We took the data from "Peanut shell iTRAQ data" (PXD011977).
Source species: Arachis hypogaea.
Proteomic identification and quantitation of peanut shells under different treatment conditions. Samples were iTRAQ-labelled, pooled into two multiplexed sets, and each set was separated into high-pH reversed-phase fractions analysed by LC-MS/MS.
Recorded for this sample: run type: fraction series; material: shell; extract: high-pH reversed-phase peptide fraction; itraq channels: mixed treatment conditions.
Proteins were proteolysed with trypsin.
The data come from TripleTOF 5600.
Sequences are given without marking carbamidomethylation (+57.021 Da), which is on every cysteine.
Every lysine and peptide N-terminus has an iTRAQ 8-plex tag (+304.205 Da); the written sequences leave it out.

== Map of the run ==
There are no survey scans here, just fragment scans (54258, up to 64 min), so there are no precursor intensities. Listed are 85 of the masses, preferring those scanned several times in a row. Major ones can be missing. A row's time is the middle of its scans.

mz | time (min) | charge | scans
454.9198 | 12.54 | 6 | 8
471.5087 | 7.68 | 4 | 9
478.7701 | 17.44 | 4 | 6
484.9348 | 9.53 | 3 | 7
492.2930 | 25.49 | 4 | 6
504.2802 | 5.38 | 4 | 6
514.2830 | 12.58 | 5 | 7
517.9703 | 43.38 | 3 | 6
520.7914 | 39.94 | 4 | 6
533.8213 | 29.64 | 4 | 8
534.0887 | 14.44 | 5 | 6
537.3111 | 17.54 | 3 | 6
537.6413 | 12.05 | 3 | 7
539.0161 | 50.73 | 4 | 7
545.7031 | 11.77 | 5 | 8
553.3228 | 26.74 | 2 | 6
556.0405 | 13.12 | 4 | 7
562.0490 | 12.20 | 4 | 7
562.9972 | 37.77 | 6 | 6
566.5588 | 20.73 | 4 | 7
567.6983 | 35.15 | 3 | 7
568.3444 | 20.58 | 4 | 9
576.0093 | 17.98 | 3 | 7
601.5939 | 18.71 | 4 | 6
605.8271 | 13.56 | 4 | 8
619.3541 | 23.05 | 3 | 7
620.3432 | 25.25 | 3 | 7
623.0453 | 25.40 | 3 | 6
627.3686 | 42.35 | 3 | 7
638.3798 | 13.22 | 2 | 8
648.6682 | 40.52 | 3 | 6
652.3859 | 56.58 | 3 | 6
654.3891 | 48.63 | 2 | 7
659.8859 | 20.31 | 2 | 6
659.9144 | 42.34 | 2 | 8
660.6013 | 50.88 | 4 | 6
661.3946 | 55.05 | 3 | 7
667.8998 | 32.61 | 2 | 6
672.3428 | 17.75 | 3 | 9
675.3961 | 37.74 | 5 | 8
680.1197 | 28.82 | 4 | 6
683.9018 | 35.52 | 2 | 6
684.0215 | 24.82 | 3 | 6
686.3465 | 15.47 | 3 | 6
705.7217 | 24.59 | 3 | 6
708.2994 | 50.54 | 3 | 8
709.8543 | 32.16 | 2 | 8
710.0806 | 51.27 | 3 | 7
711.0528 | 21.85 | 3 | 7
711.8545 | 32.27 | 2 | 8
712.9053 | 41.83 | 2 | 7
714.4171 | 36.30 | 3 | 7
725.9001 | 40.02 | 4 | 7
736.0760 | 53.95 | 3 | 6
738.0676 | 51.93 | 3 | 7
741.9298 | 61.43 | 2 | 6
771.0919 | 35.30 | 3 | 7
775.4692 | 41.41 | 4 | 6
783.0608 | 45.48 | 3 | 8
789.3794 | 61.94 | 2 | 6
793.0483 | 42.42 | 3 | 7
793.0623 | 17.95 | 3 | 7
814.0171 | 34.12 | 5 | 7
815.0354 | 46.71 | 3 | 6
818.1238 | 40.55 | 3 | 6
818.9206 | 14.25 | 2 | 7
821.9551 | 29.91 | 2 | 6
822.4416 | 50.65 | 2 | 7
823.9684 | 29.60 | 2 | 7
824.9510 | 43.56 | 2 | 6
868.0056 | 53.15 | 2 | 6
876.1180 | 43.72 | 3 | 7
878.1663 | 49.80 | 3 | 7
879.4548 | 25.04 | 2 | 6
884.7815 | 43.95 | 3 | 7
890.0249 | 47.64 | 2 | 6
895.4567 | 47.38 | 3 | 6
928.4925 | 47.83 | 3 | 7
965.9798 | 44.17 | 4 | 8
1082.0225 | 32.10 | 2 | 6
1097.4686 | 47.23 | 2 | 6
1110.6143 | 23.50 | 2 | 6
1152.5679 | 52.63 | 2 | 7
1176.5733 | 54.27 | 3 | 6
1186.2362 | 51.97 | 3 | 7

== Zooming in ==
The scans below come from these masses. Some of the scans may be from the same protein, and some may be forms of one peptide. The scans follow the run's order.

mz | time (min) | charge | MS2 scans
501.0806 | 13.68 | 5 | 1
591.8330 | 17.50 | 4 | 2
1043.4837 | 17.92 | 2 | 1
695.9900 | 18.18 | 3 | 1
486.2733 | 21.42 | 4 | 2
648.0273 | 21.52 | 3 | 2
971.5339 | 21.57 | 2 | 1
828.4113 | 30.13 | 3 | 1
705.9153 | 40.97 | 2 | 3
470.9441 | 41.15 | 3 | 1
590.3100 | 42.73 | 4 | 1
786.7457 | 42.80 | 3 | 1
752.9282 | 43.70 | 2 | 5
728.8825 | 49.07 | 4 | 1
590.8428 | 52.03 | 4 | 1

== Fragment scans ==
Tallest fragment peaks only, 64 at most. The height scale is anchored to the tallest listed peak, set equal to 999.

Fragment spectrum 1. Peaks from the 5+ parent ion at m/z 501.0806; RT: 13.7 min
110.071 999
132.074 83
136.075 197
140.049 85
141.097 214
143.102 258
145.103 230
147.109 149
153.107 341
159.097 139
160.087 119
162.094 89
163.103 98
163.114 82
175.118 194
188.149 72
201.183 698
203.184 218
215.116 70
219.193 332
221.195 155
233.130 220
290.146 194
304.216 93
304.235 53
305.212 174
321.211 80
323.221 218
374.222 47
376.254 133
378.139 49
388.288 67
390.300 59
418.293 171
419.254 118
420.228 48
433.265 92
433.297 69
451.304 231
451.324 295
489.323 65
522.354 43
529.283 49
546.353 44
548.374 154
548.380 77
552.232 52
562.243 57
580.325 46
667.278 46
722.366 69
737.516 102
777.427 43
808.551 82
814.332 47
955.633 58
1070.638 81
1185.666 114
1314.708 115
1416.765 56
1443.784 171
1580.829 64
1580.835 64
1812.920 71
Interpreted peaks: 451.324 [y1 +K], 548.374 [y2 +P], 737.516 [b1 +K], 808.551 [b2 +A], 955.633 [b3 +F], 1070.638 [b4 +D], 1185.666 [b5 +D], 1314.708 [b6 +E], 1443.784 [b7 +E], 1580.829 [b8 +H], 110.071 [H immonium], 136.075 [Y immonium], 305.212 [cleaved tag]
Proposed peptides: {"KAFDDEEHPYLPK": 0.99}

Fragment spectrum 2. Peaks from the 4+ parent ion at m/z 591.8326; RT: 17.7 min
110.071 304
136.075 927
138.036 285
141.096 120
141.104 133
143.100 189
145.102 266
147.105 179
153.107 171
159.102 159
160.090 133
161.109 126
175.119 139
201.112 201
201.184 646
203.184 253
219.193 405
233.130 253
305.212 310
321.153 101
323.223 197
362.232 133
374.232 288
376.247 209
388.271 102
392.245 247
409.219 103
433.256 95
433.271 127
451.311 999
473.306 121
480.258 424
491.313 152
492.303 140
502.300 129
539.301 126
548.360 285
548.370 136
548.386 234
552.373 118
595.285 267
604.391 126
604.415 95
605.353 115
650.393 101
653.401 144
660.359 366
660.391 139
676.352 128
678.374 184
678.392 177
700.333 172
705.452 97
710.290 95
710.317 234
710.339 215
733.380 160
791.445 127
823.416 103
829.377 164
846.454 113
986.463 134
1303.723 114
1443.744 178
Interpreted peaks: 451.311 [y1 +K], 548.370 [y2 +P], 376.247 [b1 +A], 1443.744 [b7], 136.075 [Y immonium], 305.212 [cleaved tag]
Proposed peptides: {"AFDDEEKPYLPK": 0.90}

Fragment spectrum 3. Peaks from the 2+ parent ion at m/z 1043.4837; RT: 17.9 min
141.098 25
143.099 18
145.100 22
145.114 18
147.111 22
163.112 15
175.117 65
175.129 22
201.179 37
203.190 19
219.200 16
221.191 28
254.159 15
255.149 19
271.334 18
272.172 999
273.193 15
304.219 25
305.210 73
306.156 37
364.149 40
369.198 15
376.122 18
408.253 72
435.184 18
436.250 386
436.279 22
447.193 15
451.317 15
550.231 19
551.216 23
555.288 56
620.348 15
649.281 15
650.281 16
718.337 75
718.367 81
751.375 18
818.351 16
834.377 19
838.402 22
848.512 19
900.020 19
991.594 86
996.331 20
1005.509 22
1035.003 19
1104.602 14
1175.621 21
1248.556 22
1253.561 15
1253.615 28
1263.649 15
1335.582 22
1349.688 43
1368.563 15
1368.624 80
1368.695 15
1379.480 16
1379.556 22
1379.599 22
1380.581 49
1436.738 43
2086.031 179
Interpreted peaks: 175.117 [y1 +R], 272.172 [y2 +P], 555.288 [y5 +PAD], 1248.556 [y11], 1335.582 [y12 +S], 436.250 [b1 +M], 620.348 [b3 +PS], 751.375 [b4 +M], 838.402 [b5 +S], 1253.561 [b9], 1368.624 [b10 +D], 254.159 [y2-H2O], 255.149 [y2-NH3], 408.253 [a1], 305.210 [cleaved tag]
Proposed peptides: {"MPSMSSNVDDYPADPR": 0.99}

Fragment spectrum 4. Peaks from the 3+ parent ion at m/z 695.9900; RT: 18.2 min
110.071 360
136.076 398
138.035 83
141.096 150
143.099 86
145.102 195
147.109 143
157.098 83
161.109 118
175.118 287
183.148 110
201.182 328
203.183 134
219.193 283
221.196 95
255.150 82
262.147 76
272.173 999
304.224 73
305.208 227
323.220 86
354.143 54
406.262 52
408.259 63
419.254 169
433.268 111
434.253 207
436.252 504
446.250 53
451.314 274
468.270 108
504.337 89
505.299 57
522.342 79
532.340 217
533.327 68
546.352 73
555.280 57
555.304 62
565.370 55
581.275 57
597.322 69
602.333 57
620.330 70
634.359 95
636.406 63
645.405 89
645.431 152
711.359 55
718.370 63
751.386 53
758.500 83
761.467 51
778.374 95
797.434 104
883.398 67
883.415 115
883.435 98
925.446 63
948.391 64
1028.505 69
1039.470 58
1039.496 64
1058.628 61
Same neutral mass as scan 3, at another charge and at about the same time. The peaks in common include scan 3's b1, b4, y1, y2 and y5.
Interpreted peaks: 175.118 [y1 +R], 272.173 [y2 +P], 555.280 [y5 +PAD], 948.391 [y8 +DDY], 436.252 [b1 +M], 620.330 [b3 +PS], 751.386 [b4 +M], 925.446 [b6 +SS], 1039.496 [b7 +N], 602.333 [b3-H2O], 408.259 [a1], 136.076 [Y immonium]
Proposed peptides: {"MPSMSSNVDDYPADPR": 0.99}

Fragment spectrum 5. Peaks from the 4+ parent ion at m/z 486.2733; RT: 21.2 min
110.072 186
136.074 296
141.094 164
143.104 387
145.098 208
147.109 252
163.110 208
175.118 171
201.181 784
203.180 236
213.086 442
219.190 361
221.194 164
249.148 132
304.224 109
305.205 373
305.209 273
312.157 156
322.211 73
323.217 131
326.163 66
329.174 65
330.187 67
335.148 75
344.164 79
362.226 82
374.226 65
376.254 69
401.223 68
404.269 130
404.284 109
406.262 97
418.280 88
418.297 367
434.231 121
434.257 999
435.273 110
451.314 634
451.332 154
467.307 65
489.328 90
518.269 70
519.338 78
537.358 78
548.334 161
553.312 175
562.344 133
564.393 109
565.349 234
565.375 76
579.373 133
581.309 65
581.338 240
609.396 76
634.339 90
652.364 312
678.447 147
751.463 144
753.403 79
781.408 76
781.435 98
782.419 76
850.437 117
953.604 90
Interpreted peaks: 451.314 [y1 +K], 579.373 [y2 +Q], 678.447 [y3 +V], 581.338 [y8++], 434.257 [b1 +E], 652.364 [b3 +FA], 781.408 [b4 +E], 562.344 [y2-NH3], 850.437 [b5-H2O], 406.262 [a1], 312.157 [int. PDV]
Proposed peptides: {"EFAESLAPDVQK": 0.99}

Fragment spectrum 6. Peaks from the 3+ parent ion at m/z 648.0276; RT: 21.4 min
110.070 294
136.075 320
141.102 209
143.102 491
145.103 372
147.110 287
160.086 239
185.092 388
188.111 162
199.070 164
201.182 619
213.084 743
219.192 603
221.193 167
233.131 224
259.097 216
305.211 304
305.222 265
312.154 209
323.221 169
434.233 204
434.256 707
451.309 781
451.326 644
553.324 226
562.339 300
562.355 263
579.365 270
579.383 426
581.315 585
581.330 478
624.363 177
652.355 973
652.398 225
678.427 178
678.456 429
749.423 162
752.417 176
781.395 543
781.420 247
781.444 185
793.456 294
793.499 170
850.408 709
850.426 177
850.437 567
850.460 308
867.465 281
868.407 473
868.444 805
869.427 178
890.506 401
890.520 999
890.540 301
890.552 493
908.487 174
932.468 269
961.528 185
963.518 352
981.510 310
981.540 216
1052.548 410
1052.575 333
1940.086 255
Same neutral mass as scan 5, in a different charge state and at about the same time. Shared peaks include that scan's b1, b3, b4, y2 and y3.
Interpreted peaks: 451.326 [y1 +K], 579.383 [y2 +Q], 678.456 [y3 +V], 793.456 [y4 +D], 890.520 [y5 +P], 434.256 [b1 +E], 581.330 [b2 +F], 652.355 [b3 +A], 781.395 [b4 +E], 868.444 [b5 +S], 981.510 [b6 +L], 1052.548 [b7 +A], 562.355 [y2-NH3], 850.426 [b5-H2O], 963.518 [b6-H2O], 553.324 [a2], 624.363 [a3], 312.154 [int. PDV], 305.211 [cleaved tag]
Proposed peptides: {"EFAESLAPDVQK": 0.99}

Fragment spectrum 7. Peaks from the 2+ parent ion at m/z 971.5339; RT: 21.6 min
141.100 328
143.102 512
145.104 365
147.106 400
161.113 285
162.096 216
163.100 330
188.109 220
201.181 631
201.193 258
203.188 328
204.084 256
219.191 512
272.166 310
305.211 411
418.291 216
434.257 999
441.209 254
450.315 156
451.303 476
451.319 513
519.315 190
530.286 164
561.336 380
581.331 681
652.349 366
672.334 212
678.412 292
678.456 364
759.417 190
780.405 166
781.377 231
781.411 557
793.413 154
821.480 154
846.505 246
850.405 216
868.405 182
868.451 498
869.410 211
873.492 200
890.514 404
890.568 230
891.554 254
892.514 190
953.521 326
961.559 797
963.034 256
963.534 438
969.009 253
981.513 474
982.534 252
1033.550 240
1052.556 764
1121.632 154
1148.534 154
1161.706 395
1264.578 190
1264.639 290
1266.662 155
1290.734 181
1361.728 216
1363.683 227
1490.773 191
Same neutral mass as scan 6, in a different charge state and at about the same time. The peaks in common include that scan's b3, b4, b5, b6, b7, y1, y3 and y5.
Interpreted peaks: 451.319 [y1 +K], 678.456 [y3 +VQ], 890.514 [y5 +PD], 961.559 [y6 +A], 1290.734 [y9 +ESL], 434.257 [b1 +E], 581.331 [b2 +F], 652.349 [b3 +A], 781.411 [b4 +E], 868.451 [b5 +S], 981.513 [b6 +L], 1052.556 [b7 +A], 1264.639 [b9 +PD], 1363.683 [b10 +V], 873.492 [y5-NH3], 953.521 [a6], 963.034 [precursor-NH3++], 305.211 [cleaved tag], 963.534 [precursor-NH3++ isotope]
Proposed peptides: {"EFAESLAPDVQK": 0.99}

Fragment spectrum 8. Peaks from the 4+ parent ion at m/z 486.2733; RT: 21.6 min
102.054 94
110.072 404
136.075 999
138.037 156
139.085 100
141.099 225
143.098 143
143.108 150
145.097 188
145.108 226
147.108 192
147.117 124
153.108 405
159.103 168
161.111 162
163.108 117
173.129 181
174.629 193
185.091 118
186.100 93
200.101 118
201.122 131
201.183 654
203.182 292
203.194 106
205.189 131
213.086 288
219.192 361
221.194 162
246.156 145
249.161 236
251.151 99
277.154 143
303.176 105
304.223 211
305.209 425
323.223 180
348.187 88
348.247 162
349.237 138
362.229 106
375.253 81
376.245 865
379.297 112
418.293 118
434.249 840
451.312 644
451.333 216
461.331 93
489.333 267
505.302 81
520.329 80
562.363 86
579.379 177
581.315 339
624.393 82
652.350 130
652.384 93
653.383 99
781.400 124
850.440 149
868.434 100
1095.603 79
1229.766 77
The same precursor as scan 5 and at about the same time. Recurring here: that scan's b1, b3, b4, y1 and y2.
Interpreted peaks: 451.312 [y1 +K], 579.379 [y2 +Q], 434.249 [b1 +E], 581.315 [b2 +F], 652.350 [b3 +A], 781.400 [b4 +E], 868.434 [b5 +S], 102.054 [E immonium], 305.209 [cleaved tag]
Proposed peptides: {"EFAESLAPDVQK": 0.99}

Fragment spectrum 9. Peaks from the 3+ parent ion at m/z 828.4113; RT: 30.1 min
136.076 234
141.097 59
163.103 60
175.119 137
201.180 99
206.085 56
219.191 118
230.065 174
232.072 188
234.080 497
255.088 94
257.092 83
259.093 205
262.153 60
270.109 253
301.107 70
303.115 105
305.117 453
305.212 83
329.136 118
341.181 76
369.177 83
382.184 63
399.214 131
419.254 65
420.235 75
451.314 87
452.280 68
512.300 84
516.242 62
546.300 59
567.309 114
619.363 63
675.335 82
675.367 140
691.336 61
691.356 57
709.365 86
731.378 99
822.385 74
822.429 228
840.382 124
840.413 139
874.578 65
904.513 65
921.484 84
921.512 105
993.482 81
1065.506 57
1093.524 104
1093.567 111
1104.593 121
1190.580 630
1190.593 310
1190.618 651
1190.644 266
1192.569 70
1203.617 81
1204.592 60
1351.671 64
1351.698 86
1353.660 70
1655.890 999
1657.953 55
Interpreted peaks: 175.119 [y1 +R], 546.300 [y5], 993.482 [y9], 419.254 [b1 +N], 619.363 [b3 +SL], 904.513 [b6 +GLD], 1104.593 [b8 +AE], 675.367 [y6-H2O], 305.212 [cleaved tag]
Proposed peptides: {"NSLGLDAEVSEAGENFSVGQR": 0.90}

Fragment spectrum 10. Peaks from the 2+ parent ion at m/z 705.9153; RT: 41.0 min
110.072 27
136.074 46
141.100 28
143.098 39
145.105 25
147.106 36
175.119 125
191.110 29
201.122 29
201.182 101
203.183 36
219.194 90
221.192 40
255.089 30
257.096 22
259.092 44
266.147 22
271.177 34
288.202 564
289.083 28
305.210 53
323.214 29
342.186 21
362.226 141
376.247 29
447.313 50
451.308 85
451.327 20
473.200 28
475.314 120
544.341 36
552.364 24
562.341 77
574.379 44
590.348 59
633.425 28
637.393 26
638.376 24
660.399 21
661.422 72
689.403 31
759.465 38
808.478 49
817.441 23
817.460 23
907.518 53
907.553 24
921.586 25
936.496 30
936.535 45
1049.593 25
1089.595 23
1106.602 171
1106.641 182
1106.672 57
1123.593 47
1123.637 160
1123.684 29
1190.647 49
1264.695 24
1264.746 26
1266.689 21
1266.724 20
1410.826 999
Interpreted peaks: 175.119 [y1 +R], 288.202 [y2 +I], 1049.593 [y9], 475.314 [b2 +GL], 562.341 [b3 +S], 661.422 [b4 +V], 808.478 [b5 +F], 921.586 [b6 +I], 1123.637 [b8 +SD], 271.177 [y2-NH3], 544.341 [b3-H2O], 633.425 [a4], 1410.826 [precursor], 305.210 [cleaved tag]
Proposed peptides: {"GLSVFISDIR": 0.99}

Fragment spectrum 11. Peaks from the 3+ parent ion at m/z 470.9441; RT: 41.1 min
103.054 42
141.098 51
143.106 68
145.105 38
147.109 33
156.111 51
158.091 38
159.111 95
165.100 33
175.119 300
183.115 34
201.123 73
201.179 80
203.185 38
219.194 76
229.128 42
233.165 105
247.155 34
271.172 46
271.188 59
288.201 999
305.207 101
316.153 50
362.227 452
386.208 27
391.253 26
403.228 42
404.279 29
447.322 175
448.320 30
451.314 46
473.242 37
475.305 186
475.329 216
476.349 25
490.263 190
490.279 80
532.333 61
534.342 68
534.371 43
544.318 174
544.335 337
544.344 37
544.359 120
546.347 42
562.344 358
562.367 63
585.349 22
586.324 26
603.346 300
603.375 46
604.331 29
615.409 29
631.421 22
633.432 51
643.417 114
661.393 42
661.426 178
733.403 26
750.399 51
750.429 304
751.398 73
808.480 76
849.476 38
The same neutral mass as scan 10, at another charge and at about the same time. The peaks in common include scan 10's b3, b4, b5, y1 and y2.
Interpreted peaks: 175.119 [y1 +R], 288.201 [y2 +I], 403.228 [y3 +D], 490.263 [y4 +S], 603.346 [y5 +I], 750.429 [y6 +F], 849.476 [y7 +V], 562.344 [b3 +GLS], 661.426 [b4 +V], 808.480 [b5 +F], 158.091 [y1-NH3], 271.172 [y2-NH3], 386.208 [y3-NH3], 473.242 [y4-NH3], 586.324 [y5-NH3], 544.335 [b3-H2O], 643.417 [b4-H2O], 447.322 [a2], 201.123 [int. LS]
Proposed peptides: {"GLSVFISDIR": 0.99}

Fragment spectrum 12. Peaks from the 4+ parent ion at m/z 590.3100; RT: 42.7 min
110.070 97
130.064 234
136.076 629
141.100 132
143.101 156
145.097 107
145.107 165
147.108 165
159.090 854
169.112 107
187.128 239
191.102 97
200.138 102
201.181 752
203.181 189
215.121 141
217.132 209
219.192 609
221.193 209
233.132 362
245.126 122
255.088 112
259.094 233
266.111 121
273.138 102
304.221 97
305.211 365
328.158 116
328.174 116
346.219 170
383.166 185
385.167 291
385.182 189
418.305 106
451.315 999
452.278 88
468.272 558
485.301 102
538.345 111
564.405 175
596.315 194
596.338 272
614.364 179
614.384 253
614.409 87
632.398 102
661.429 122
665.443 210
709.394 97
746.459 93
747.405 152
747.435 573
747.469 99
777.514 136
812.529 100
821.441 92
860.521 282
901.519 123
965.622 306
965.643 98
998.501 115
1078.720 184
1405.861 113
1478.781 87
Interpreted peaks: 451.315 [y1 +K], 614.384 [y2 +Y], 901.519 [y5 +SSL], 468.272 [b1 +Y], 596.338 [b2 +Q], 998.501 [b6], 136.076 [Y immonium], 159.090 [W immonium], 305.211 [cleaved tag]
Proposed peptides: {"YQISSDSWWSSLYK": 0.90}

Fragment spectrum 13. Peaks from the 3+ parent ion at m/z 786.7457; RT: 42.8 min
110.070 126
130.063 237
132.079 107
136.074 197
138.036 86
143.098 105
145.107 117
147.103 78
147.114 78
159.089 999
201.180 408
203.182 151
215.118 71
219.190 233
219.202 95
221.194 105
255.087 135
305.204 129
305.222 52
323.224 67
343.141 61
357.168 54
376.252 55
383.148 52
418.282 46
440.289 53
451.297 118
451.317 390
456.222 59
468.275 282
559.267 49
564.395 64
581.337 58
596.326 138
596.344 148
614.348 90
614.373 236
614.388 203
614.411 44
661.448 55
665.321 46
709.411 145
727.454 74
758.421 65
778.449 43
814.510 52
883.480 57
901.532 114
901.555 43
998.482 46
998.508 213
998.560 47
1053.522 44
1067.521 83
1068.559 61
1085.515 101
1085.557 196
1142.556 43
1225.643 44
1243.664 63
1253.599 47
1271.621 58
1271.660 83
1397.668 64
The same neutral mass as scan 12, at another charge and at about the same time. Shared peaks include scan 12's b1, b2, b6, y1, y2 and y5.
Interpreted peaks: 451.317 [y1 +K], 614.388 [y2 +Y], 727.454 [y3 +L], 814.510 [y4 +S], 901.532 [y5 +S], 468.275 [b1 +Y], 596.326 [b2 +Q], 709.411 [b3 +I], 883.480 [b5 +SS], 998.508 [b6 +D], 1085.557 [b7 +S], 1271.621 [b8 +W], 778.449 [b4-H2O], 1067.521 [b7-H2O], 1253.599 [b8-H2O], 440.289 [a1], 136.074 [Y immonium], 159.089 [W immonium]
Proposed peptides: {"YQISSDSWWSSLYK": 0.99}

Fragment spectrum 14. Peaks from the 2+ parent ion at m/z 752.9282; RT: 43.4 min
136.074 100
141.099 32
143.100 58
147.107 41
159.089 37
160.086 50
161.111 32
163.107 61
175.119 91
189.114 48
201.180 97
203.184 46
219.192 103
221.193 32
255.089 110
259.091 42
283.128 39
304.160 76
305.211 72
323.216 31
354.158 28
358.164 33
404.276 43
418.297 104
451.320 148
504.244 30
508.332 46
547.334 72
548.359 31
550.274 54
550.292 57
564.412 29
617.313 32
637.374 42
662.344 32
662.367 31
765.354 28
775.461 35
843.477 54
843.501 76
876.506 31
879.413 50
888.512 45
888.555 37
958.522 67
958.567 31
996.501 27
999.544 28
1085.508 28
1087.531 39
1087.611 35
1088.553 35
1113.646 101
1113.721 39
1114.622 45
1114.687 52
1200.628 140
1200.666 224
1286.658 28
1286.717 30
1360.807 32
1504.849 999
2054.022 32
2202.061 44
Interpreted peaks: 175.119 [y1 +R], 304.160 [y2 +E], 504.244 [y4 +AE], 843.501 [y7 +LLL], 958.522 [y8 +D], 418.297 [b1 +L], 547.334 [b2 +E], 662.367 [b3 +D], 775.461 [b4 +L], 1504.849 [precursor], 305.211 [cleaved tag]
Proposed peptides: {"LEDLLLAEER": 0.90}

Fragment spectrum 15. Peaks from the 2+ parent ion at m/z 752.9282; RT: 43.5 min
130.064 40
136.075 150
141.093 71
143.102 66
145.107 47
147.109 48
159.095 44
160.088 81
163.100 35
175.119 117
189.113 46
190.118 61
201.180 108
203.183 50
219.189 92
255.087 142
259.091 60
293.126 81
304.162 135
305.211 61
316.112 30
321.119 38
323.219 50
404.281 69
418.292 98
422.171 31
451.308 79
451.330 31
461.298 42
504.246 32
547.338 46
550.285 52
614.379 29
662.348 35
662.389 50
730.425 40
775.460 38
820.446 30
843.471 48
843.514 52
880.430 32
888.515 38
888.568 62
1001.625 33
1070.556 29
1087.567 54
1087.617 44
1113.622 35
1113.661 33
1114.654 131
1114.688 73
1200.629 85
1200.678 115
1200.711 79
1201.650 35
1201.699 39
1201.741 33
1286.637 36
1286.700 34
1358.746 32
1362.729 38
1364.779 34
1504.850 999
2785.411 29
Same precursor as scan 14 and at about the same time. The peaks in common include that scan's b1, b2, b4, y1, y2 and y4.
Interpreted peaks: 175.119 [y1 +R], 304.162 [y2 +E], 504.246 [y4 +AE], 1087.567 [y9], 418.292 [b1 +L], 547.338 [b2 +E], 775.460 [b4 +DL], 1001.625 [b6 +LL], 1201.699 [b8 +AE], 1070.556 [y9-NH3], 1504.850 [precursor], 305.211 [cleaved tag]
Proposed peptides: {"LEDLLLAEER": 0.90}

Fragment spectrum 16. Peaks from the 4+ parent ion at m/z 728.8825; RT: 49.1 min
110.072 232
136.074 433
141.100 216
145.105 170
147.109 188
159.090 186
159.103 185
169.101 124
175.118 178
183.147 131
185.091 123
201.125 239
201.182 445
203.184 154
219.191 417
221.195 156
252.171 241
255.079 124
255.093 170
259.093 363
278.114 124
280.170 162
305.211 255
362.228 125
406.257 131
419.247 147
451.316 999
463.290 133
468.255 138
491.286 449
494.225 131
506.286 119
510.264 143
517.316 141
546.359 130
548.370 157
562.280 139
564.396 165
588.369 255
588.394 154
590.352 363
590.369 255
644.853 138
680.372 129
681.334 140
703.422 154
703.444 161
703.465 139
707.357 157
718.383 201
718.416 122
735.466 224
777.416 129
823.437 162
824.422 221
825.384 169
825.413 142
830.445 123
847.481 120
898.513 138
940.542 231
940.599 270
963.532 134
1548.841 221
Interpreted peaks: 451.316 [y1 +K], 588.369 [y2 +H], 898.513 [y4 +YF], 644.853 [y8++], 718.383 [y9++ +F], 1548.841 [y10 +I], 491.286 [b1 +W], 590.352 [b2 +V], 703.444 [b3 +I], 847.481 [b5 +SG], 718.416 [y3-NH3], 830.445 [y11-H2O++], 463.290 [a1], 278.114 [int. GGY], 110.072 [H immonium], 136.074 [Y immonium], 159.090 [W immonium], 305.211 [cleaved tag]
Proposed peptides: {"WVISGEGSDEIFGGYLYFHK": 0.90}

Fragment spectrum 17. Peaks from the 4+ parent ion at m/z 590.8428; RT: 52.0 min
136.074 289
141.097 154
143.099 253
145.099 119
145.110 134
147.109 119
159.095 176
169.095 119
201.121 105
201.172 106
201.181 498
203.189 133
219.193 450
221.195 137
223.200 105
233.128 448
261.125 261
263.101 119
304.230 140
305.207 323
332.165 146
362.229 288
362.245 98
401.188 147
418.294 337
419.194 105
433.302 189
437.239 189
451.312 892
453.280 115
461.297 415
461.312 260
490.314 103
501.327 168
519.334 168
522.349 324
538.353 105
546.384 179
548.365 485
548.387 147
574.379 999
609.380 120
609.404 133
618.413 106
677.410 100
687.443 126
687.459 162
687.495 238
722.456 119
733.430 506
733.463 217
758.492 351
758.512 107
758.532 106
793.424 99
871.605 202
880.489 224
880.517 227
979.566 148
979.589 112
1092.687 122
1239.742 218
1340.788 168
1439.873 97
Interpreted peaks: nothing assigned
Proposed peptides: not identified

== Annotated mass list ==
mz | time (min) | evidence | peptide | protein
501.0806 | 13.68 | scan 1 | KAFDDEEHPYLPK | asparagine synthase (glutamine-hydrolyzing) (A0A445EVY7)
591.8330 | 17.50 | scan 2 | AFDDEEKPYLPK | a variant or close relative of asparagine synthase (glutamine-hydrolyzing) (A0A445EVY7)
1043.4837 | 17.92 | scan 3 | MPSMSSNVDDYPADPR | AP-2 complex subunit alpha (A0A445BW90)
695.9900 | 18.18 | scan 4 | MPSMSSNVDDYPADPR | AP-2 complex subunit alpha (A0A445BW90)
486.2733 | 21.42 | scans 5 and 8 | EFAESLAPDVQK | AP-2 complex subunit alpha (A0A445BW90)
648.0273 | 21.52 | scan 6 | EFAESLAPDVQK | AP-2 complex subunit alpha (A0A445BW90)
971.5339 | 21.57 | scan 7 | EFAESLAPDVQK | AP-2 complex subunit alpha (A0A445BW90)
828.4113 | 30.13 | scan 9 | NSLGLDAEVSEAGENFSVGQR | ABC-type xenobiotic transporter (A0A445BCC1)
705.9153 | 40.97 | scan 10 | GLSVFISDIR | AP-2 complex subunit alpha (A0A445BW90)
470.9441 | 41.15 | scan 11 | GLSVFISDIR | AP-2 complex subunit alpha (A0A445BW90)
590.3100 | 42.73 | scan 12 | YQISSDSWWSSLYK | ABC-type xenobiotic transporter (A0A445BCC1)
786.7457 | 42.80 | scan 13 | YQISSDSWWSSLYK | ABC-type xenobiotic transporter (A0A445BCC1)
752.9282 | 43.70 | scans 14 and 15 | LEDLLLAEER | ABC-type xenobiotic transporter (A0A445BCC1)
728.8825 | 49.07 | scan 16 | WVISGEGSDEIFGGYLYFHK | asparagine synthase (glutamine-hydrolyzing) (A0A445EVY7)
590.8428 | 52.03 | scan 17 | unlabelled | -

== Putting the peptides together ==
- Scans 1, 2 and 16: 3 peptides of asparagine synthase (glutamine-hydrolyzing) (Ahy_A01g004386, A0A445EVY7) or of its close relatives.
- Scans 3, 4, 5, 6, 7, 8, 10 and 11: 3 peptides of AP-2 complex subunit alpha (Ahy_A08g039418, A0A445BW90). These scans cover residues 8-17, 138-149 and 658-673 of its 1023 residues.
- Scans 9, 12, 13, 14 and 15: 3 peptides of ABC-type xenobiotic transporter (Ahy_A10g051313, A0A445BCC1). These scans cover residues 597-606, 1365-1385 and 1576-1589 of its 1624 residues.